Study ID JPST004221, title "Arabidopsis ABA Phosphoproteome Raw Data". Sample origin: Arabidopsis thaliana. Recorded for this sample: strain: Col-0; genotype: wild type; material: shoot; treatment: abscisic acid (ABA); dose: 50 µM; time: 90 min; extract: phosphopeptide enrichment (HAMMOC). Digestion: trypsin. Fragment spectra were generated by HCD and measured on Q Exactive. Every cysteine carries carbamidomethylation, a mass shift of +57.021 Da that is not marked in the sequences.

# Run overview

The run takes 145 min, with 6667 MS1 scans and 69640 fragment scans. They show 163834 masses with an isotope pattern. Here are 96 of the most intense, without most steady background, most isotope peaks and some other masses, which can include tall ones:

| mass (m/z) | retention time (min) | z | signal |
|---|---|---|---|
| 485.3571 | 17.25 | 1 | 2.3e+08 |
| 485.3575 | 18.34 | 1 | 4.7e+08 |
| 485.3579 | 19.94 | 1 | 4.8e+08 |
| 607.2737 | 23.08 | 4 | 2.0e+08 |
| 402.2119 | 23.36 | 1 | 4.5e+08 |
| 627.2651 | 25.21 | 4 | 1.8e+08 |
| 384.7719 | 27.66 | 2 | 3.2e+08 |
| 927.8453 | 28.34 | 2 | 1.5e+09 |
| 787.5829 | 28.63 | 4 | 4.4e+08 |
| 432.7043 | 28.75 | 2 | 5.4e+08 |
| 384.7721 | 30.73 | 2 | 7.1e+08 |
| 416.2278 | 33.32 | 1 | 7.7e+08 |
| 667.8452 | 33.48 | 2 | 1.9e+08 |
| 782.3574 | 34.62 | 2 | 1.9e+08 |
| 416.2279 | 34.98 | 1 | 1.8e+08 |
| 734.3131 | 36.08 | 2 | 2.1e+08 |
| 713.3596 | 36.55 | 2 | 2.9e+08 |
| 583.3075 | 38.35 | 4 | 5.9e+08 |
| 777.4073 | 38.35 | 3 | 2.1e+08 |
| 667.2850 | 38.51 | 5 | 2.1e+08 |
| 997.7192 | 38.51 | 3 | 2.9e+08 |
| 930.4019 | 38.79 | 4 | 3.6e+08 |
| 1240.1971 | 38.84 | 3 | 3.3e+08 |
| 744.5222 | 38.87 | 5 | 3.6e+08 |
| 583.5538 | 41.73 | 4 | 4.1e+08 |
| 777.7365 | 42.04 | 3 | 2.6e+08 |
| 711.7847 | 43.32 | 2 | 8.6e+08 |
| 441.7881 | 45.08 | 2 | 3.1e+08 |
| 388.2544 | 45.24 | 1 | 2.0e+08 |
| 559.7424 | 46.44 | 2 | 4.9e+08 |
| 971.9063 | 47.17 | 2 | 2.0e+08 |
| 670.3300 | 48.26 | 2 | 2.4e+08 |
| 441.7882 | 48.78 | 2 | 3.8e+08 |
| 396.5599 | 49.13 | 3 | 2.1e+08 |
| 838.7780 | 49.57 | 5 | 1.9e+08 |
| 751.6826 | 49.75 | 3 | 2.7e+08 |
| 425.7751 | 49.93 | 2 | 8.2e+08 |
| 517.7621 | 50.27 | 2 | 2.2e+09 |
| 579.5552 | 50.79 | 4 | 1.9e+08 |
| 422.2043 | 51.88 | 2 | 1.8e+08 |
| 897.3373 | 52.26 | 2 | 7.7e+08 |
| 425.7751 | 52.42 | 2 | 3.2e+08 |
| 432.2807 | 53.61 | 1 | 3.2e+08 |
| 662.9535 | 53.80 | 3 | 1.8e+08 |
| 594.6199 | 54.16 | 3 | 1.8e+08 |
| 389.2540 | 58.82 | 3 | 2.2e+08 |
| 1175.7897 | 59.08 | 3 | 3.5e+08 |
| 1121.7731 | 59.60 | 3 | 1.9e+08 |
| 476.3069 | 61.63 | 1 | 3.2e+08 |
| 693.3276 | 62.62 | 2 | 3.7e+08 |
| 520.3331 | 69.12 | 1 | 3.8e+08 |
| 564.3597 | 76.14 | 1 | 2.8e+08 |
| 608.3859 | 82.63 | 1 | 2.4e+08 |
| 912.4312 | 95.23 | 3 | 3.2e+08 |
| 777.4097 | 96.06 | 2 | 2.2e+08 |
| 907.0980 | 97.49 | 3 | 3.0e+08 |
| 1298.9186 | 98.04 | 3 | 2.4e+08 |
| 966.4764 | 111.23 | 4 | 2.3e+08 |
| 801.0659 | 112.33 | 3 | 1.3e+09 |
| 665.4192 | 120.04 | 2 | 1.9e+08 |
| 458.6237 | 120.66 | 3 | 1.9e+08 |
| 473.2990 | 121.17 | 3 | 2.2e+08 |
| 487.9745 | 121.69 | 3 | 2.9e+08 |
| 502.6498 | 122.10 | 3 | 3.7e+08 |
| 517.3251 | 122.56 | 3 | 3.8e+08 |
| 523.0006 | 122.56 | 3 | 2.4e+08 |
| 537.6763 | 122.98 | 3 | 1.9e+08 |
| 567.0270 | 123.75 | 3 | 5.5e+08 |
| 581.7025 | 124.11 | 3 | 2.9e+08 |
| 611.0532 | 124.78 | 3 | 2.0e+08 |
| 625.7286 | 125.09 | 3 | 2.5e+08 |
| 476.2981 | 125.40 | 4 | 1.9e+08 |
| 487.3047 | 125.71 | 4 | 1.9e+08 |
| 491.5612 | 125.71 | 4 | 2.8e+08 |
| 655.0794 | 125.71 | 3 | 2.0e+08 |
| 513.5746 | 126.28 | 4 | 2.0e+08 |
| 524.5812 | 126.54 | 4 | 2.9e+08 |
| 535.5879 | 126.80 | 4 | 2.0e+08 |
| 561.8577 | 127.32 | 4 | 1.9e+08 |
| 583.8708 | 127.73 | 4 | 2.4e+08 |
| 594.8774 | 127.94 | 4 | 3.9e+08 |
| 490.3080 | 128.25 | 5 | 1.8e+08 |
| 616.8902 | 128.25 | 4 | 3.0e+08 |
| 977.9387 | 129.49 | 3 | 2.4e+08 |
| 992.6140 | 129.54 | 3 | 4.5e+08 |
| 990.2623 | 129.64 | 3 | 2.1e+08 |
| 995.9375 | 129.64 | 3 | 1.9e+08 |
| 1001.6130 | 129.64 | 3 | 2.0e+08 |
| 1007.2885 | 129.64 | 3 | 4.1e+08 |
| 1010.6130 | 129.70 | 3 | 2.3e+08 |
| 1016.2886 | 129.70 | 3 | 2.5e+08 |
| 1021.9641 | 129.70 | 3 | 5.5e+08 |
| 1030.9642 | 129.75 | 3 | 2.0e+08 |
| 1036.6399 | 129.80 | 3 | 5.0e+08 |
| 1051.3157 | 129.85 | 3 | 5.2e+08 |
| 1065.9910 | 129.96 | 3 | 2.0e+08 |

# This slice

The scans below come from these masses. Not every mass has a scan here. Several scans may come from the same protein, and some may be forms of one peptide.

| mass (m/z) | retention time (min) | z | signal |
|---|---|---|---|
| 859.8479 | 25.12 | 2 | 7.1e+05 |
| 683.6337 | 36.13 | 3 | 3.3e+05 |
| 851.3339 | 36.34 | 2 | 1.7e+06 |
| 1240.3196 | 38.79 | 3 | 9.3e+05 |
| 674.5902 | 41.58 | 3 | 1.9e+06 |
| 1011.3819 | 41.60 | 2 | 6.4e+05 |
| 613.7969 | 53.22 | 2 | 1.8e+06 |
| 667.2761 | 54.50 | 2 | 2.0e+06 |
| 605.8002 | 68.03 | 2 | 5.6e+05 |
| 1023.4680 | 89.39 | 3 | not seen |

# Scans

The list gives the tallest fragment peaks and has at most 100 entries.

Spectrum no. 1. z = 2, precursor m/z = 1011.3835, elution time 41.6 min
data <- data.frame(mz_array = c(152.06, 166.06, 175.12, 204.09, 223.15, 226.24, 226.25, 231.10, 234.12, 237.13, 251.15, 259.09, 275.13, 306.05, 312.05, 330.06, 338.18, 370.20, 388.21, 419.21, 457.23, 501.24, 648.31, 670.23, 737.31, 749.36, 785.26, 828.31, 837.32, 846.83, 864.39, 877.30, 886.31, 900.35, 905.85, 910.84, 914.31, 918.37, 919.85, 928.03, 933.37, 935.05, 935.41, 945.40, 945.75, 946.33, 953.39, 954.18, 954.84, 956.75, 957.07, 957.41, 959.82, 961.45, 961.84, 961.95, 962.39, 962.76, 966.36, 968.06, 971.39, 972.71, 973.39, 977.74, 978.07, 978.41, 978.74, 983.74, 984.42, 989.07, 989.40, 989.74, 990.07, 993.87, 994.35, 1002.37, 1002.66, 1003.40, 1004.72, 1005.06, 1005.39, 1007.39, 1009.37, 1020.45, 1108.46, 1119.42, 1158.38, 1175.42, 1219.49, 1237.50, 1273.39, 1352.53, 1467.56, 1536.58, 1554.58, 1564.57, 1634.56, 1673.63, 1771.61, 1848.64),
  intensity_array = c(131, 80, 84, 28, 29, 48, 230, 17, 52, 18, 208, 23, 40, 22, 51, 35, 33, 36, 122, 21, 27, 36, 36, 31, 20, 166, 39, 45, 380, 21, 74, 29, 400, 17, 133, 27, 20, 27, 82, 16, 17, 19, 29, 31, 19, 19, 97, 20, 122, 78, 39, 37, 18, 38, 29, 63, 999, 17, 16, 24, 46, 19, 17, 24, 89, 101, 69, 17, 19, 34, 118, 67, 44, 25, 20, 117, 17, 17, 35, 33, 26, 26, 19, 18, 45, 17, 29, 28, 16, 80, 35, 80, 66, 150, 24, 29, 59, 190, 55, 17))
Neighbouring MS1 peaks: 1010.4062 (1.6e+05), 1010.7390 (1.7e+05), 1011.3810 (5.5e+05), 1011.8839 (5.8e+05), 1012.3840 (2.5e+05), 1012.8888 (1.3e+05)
Fragment annotation:
y1+	175.12
y2+	338.18
y3+	501.24
y4+	648.31
y5+	749.36
y6+	864.39
y8+	1108.46
y9+	1237.50
y10+	1352.53
y11+	1467.56
y12+	1634.56
y13+	1771.61
y13++	886.31
y14++	954.84
b2+	251.15
b3+	388.21
b5+	670.23
b6+	785.26
b7+	914.31
b9+	1158.38
b10+	1273.39
y9-H2O+	1219.49
y12-H3PO4+	1536.58
y13-H3PO4+	1673.63
y13-H3PO4++	837.32
y13-H2O++	877.30
y14-H3PO4++	905.85
y14-NH3++	946.33
b3-H2O+	370.20
b4-H3PO4+	457.23
b10-H3PO4+	1175.42
a2+	223.15
prec-H3PO4++	962.39
prec-H2O++	1002.37
internal EE-CO	231.10
internal EE	259.09
internal HH	275.13
Proposed sequence: IHHS[Phospho]DDEEDDTFYYR
Reliability: 0.99

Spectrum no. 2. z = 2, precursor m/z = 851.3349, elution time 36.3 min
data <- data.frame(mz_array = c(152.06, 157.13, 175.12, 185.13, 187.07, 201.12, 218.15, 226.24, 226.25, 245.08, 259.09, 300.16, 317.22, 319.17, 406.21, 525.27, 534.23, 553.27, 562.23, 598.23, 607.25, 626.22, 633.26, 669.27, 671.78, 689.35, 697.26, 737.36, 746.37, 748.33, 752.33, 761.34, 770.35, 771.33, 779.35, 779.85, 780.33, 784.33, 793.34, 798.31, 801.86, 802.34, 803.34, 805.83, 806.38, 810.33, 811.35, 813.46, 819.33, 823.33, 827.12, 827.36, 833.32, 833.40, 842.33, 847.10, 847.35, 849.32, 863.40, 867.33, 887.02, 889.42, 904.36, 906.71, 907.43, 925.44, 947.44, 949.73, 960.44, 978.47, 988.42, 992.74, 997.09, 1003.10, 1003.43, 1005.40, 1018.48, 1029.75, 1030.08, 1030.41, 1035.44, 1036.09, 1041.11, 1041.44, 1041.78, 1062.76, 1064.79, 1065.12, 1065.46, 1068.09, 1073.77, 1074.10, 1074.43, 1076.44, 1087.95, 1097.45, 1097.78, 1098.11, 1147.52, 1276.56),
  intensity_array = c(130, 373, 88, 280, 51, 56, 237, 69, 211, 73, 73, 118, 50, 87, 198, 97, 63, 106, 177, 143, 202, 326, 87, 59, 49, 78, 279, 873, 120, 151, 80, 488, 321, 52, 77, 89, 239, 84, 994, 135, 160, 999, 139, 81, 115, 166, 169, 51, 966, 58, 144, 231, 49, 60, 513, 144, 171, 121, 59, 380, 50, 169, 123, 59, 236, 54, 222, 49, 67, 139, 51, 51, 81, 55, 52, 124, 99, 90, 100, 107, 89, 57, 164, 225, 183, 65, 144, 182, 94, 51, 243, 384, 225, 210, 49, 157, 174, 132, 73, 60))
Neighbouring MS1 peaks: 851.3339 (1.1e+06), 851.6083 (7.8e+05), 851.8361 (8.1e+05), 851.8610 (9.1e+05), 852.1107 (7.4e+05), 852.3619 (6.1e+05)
Fragment annotation:
y1+	175.12
y3+	319.17
y4+	406.21
y5+	553.27
y7+	737.36
y8+	904.36
y9+	1005.40
y10+	1076.44
y11++	607.25
y12++	671.78
b5+	626.22
b6+	697.26
b7+	798.31
y8-H3PO4+	806.38
y9-H3PO4+	907.43
y10-H3PO4+	978.47
b5-CH4SO+	562.23
b6-CH4SO+	633.26
b8-H3PO4+	867.33
a5+	598.23
a6+	669.27
prec-H3PO4++	802.34
prec-CH4SO++	819.33
prec-H2O++	842.33
Proposed sequence: [Gln->pyro-Glu]-QTM[Oxidation]EHATS[Phospho]PSFSGSR
Reliability: 0.99

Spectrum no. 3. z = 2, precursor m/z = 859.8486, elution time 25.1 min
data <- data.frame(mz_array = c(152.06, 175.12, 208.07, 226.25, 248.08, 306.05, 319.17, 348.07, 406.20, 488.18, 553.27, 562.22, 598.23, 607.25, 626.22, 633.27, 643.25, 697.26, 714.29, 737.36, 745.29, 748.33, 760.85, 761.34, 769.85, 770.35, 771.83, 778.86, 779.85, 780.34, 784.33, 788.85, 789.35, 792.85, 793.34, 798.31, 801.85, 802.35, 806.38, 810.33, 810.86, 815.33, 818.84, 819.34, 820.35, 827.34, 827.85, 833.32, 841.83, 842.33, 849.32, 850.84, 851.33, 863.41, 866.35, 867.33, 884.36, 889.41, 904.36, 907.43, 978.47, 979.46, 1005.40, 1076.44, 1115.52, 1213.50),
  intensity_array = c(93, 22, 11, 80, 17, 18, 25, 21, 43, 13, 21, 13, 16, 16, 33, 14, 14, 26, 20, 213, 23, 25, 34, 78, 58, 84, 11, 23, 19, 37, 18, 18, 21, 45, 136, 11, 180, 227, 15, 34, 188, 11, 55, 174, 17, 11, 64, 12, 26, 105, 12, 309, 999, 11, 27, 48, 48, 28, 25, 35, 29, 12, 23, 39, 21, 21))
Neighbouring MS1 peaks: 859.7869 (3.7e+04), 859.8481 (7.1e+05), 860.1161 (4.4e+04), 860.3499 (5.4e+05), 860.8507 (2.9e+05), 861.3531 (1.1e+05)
Against scan 2, this peptide measures about 17.03 Da heavier. Recurring here: scan 2's y3+, y4+, y5+, y7+, y8+, y9+, y10+ and y11++. Moved by the same mass: that scan's b5+ to 643.25, b6+ to 714.29, b7+ to 815.33.
Fragment annotation:
y1+	175.12
y3+	319.17
y4+	406.20
y5+	553.27
y7+	737.36
y8+	904.36
y9+	1005.40
y10+	1076.44
y11+	1213.50
y11++	607.25
y13++	745.29
b5+	643.25
b6+	714.29
b7+	815.33
y8-H3PO4+	806.38
y9-H3PO4+	907.43
y10-H3PO4+	978.47
y11-H3PO4+	1115.52
b4-H2O+	488.18
b5-NH3+	626.22
b6-NH3+	697.26
b7-NH3+	798.31
b8-H3PO4+	884.36
prec-H3PO4++	810.86
prec-CH4SO++	827.85
prec-H2O++	850.84
prec-NH3++	851.33
Proposed sequence: QTM[Oxidation]EHATS[Phospho]PSFSGSR
Reliability: 0.99

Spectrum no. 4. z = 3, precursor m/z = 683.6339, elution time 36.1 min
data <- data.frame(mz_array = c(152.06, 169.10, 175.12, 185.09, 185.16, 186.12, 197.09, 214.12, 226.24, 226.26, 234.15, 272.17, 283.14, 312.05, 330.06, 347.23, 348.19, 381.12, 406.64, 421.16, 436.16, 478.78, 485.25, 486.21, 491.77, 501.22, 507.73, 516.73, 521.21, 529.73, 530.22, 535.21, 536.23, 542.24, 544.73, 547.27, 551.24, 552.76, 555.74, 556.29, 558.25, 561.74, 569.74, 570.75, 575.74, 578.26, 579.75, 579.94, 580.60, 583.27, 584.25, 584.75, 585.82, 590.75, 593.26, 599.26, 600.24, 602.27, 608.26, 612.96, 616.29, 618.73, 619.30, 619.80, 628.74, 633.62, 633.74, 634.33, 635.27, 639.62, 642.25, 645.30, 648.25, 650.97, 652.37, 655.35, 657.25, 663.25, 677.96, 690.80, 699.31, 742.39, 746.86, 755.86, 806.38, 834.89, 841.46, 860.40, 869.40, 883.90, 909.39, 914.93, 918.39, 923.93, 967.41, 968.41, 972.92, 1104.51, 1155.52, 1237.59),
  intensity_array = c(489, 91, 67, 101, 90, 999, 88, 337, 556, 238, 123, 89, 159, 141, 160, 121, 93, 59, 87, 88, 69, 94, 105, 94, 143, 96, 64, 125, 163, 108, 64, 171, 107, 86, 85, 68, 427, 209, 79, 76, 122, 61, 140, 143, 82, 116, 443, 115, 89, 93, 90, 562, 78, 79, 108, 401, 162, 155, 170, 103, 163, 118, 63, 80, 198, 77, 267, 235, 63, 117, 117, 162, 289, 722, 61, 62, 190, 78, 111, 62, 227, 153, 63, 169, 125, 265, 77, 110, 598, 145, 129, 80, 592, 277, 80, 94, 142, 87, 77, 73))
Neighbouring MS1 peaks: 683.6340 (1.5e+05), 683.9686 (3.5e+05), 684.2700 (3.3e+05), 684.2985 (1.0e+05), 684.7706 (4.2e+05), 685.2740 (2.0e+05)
Fragment annotation:
y2+	234.15
y3+	348.19
y4+	485.25
y5+	556.29
y6+	655.35
y7+	742.39
y8+	841.46
y10++	547.27
y12+	1237.59
y12++	619.30
y13++	699.31
y14++	755.86
y15++	806.38
y16++	834.89
y17++	918.39
b2+	214.12
b3+	381.12
y13-NH3++	690.80
y14-H2O++	746.86
y17-H3PO4++	869.40
y17-H2O++	909.39
b2-NH3+	197.09
b3-H3PO4+	283.14
b11-H3PO4++	555.74
a2+	186.12
prec-H3PO4+++	650.97
prec-NH3+++	677.96
y12++ isotope	619.80
Proposed sequence: NVS[Phospho]GTICGSHDVSVAHNSK
Reliability: 0.99

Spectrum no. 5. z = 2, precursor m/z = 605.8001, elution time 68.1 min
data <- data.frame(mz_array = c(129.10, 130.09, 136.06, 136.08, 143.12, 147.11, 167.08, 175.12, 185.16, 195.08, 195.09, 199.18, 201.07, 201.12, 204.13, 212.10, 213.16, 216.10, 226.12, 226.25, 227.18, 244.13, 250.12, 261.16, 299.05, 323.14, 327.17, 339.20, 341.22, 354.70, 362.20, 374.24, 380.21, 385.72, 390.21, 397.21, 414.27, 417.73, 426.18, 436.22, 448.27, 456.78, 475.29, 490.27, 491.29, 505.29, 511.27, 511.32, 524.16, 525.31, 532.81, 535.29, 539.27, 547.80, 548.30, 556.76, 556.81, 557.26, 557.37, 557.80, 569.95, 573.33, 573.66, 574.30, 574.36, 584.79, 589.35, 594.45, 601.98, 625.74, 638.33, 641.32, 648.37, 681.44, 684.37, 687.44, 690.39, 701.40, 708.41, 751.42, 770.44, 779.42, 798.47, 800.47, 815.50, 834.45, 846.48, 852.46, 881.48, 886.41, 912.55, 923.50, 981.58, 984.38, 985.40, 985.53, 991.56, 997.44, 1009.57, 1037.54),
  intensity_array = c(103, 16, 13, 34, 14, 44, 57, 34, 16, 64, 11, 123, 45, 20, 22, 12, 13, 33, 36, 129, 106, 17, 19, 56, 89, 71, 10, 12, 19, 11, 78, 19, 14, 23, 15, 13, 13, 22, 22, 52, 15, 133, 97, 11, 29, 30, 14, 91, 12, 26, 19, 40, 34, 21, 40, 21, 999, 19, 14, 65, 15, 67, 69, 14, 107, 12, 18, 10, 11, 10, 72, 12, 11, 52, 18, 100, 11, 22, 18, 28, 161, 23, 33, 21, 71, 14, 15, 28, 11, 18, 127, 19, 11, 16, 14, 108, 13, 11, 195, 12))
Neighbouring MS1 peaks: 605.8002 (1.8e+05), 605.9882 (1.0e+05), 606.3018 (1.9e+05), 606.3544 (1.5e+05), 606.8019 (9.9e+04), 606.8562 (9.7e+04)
Fragment annotation:
y1+	147.11
y2+	261.16
y3+	362.20
y4+	475.29
y5+	574.36
y6+	687.44
y7+	815.50
y8+	912.55
y8++	456.78
b2+	299.05
b4+	524.16
y1-H2O+	129.10
y1-NH3+	130.09
y2-NH3+	244.13
y7-NH3+	798.47
y8-NH3++	448.27
y9-H3PO4+	981.58
y9-H3PO4++	491.29
b2-H3PO4+	201.07
b4-H3PO4+	426.18
b5-H3PO4+	539.27
b6-H3PO4+	638.33
b7-H3PO4+	751.42
b8-H3PO4+	852.46
prec-H3PO4++	556.81
internal LV-CO	185.16
internal LV	213.16
internal TN	216.10
internal PQ	226.12
internal PQL	339.20
Proposed sequence: MS[Phospho]PQLVLTNK
Reliability: 0.99

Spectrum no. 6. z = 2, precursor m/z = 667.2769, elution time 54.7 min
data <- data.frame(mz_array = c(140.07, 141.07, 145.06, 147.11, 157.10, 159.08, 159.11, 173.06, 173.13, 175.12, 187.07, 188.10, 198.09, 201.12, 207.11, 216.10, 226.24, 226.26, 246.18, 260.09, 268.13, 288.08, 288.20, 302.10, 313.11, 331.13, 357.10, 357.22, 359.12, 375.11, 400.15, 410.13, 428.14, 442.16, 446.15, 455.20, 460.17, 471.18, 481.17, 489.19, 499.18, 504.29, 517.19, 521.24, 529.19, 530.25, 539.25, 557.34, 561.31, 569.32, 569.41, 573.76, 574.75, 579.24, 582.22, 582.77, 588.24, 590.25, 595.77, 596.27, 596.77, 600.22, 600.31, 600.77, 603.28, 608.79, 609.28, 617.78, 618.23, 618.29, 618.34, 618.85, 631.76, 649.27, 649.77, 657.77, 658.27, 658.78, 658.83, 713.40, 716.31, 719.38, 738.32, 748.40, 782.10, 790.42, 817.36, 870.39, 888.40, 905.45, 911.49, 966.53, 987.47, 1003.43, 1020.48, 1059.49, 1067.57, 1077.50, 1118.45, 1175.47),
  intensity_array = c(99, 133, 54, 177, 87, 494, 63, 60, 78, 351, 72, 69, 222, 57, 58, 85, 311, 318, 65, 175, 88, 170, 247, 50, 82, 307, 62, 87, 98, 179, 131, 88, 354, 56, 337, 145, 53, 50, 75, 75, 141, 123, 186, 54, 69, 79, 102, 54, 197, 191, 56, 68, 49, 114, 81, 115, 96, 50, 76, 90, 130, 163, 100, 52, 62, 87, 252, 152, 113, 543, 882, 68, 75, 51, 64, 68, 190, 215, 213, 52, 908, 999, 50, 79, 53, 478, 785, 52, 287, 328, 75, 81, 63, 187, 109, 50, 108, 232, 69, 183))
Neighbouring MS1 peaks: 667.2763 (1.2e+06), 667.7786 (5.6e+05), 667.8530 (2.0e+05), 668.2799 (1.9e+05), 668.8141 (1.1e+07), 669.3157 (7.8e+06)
Fragment annotation:
y1+	175.12
y2+	288.20
y3+	455.20
y6+	716.31
y7+	817.36
y8+	888.40
y9+	1003.43
y10+	1118.45
y11+	1175.47
y11++	588.24
y12++	631.76
b2+	159.08
b3+	216.10
b4+	331.13
b5+	446.15
b6+	517.19
b7+	618.23
y3-H3PO4+	357.22
y4-H3PO4+	504.29
y5-H3PO4+	561.31
y6-H3PO4+	618.34
y7-H3PO4+	719.38
y8-H3PO4+	790.42
y8-H2O+	870.39
y9-H3PO4+	905.45
y10-H3PO4+	1020.48
y11-H3PO4+	1077.50
y11-H3PO4++	539.25
y11-H2O++	579.24
y12-H3PO4++	582.77
b2-H2O+	141.07
b3-H2O+	198.09
b4-H2O+	313.11
b5-H2O+	428.14
b6-H2O+	499.18
b7-H2O+	600.22
a3+	188.10
a6+	489.19
prec-H3PO4++	618.29
prec-H2O++	658.27
internal SG	145.06
internal GD	173.06
internal DA	187.07
internal SGD	260.09
internal GDD	288.08
internal DDA	302.10
internal GDDA	359.12
internal SGDD	375.11
Proposed sequence: ASGDDATGGFS[Phospho]LR
Reliability: 0.99

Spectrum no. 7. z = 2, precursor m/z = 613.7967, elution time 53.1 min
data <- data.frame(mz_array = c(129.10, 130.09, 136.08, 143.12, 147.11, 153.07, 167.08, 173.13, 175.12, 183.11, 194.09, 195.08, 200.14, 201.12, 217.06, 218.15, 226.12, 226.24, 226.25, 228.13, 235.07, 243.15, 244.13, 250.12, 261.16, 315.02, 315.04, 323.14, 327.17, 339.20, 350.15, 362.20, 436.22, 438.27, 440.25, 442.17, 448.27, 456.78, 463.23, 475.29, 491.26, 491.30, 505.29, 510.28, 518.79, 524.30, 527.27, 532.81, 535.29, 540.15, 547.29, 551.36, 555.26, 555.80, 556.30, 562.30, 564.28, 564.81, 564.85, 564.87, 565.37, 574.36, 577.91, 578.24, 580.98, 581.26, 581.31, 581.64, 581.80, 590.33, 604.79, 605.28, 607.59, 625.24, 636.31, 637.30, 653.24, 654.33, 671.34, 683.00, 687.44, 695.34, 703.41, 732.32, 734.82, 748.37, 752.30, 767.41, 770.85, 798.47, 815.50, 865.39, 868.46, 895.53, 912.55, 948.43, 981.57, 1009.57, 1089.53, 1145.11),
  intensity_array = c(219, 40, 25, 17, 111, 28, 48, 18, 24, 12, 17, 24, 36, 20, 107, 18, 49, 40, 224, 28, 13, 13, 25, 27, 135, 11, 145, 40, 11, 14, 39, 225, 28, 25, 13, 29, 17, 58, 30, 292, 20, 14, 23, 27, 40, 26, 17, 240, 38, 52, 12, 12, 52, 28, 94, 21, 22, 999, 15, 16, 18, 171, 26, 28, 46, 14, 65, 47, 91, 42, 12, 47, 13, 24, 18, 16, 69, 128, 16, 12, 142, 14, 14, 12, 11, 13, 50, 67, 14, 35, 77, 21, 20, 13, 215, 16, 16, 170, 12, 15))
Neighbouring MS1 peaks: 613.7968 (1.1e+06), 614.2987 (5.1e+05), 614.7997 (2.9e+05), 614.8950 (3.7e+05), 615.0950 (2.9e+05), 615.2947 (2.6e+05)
Relative to scan 5, this peptide measures about 15.99 Da heavier. The peaks in common include that scan's y2+, y3+, y4+, y5+, y6+, y7+, y8+ and y8++. Shifted by that mass: that scan's b2+ to 315.04, b4+ to 540.15.
Fragment annotation:
y1+	147.11
y2+	261.16
y3+	362.20
y4+	475.29
y5+	574.36
y6+	687.44
y7+	815.50
y8+	912.55
y8++	456.78
b2+	315.04
b4+	540.15
b5+	653.24
b6+	752.30
b7+	865.39
y1-H2O+	129.10
y1-NH3+	130.09
y2-H2O+	243.15
y2-NH3+	244.13
y7-NH3+	798.47
y8-NH3+	895.53
y8-NH3++	448.27
y9-H3PO4+	981.57
b2-H3PO4+	217.06
b4-H3PO4+	442.17
b5-H3PO4+	555.26
b6-H3PO4+	654.33
b7-H3PO4+	767.41
b8-H3PO4+	868.46
b8-H2O+	948.43
a5+	625.24
prec-H3PO4++	564.81
prec-CH4SO++	581.80
prec-H2O++	604.79
prec-NH3++	605.28
internal PQ	226.12
internal PQL	339.20
internal PQLV	438.27
internal PQLVL	551.36
Proposed sequence: M[Oxidation]S[Phospho]PQLVLTNK
Reliability: 0.99

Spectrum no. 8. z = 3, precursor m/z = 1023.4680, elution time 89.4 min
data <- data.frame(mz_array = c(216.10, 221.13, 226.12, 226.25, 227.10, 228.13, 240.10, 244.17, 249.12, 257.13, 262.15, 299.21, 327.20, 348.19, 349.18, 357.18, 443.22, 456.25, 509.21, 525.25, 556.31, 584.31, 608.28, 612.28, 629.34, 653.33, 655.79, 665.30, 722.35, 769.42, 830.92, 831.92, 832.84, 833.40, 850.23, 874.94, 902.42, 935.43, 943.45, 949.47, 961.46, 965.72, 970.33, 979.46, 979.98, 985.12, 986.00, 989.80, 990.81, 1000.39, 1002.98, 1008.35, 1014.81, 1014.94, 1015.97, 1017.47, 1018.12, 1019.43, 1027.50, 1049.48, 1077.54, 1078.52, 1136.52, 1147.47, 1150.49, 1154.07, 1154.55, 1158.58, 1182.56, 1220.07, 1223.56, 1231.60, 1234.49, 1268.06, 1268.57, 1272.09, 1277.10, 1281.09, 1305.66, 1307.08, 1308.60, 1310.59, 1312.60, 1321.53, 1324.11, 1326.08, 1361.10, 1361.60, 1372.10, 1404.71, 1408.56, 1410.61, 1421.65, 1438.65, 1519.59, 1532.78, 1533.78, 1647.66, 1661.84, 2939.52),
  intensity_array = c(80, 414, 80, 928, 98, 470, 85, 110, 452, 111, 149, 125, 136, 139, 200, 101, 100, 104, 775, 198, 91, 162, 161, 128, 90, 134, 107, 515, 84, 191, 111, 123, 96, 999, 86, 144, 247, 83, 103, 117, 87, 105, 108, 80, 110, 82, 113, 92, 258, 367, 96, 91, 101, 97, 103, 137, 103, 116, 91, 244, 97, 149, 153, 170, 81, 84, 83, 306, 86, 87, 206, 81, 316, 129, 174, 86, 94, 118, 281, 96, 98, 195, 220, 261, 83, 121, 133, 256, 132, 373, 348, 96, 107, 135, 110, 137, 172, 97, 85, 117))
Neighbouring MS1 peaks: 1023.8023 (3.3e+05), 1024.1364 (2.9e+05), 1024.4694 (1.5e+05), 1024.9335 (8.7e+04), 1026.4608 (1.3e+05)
Fragment annotation:
y2+	262.15
y3+	349.18
y4+	509.21
y5+	608.28
y6+	665.30
y8+	833.40
y9+	1000.39
y10+	1147.47
y11+	1234.49
y12+	1321.53
y13+	1408.56
y15++	832.84
y20++	1150.49
y24++	1307.08
b3+	228.13
b4+	327.20
b5+	456.25
b7+	584.31
b9+	769.42
b12+	1158.58
b13+	1305.66
b13++	653.33
b14+	1404.71
b15+	1532.78
b16++	830.92
y9-H3PO4+	902.42
y10-H3PO4+	1049.48
y10-H3PO4++	525.25
y11-H3PO4+	1136.52
y12-H3PO4+	1223.56
y12-H3PO4++	612.28
y13-H3PO4+	1310.59
y13-H3PO4++	655.79
y14-H3PO4+	1438.65
y14-NH3+	1519.59
y15-NH3+	1647.66
b25-H3PO4++	1231.60
b25-NH3++	1272.09
a4+	299.21
a7+	556.31
prec-H3PO4+++	990.81
prec-H2O+++	1017.47
internal QS	216.10
internal PAG	226.12
internal PE	227.10
internal QQ	257.13
internal VEGA	357.18
internal VQQS	443.22
b15+ isotope	1533.78
Proposed sequence: GGLVEGAGKPEYFVQQSSSFS[Phospho]PAGVCSSR
Reliability: 0.99

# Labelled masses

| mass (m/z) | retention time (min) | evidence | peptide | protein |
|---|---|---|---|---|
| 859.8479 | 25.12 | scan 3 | QTM[Oxidation]EHATS[Phospho]PSFSGSR | HUA2 |
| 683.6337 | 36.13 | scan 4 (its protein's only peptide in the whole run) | NVS[Phospho]GTICGSHDVSVAHNSK | T22A6.30 (rests on one peptide) |
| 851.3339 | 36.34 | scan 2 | [Gln->pyro-Glu]-QTM[Oxidation]EHATS[Phospho]PSFSGSR | HUA2 |
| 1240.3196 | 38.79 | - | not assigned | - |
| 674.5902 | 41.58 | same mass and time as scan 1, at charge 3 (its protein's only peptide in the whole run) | IHHS[Phospho]DDEEDDTFYYR | SNRNP31 (rests on one peptide) |
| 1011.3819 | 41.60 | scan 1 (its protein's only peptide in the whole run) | IHHS[Phospho]DDEEDDTFYYR | SNRNP31 (rests on one peptide) |
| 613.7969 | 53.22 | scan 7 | M[Oxidation]S[Phospho]PQLVLTNK | HUA2 |
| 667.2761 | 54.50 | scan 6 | ASGDDATGGFS[Phospho]LR | HUA2 |
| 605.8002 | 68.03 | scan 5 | MS[Phospho]PQLVLTNK | HUA2 |
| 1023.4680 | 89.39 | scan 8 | GGLVEGAGKPEYFVQQSSSFS[Phospho]PAGVCSSR | HUA2 |

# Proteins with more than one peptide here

- Scans 2, 3, 5, 6, 7 and 8: 4 peptides of ENHANCER OF AG-4 protein 2 (HUA2, Q9XER9). These scans cover residues 388-402, 544-553, 910-922 and 1189-1217 of its 1392 residues.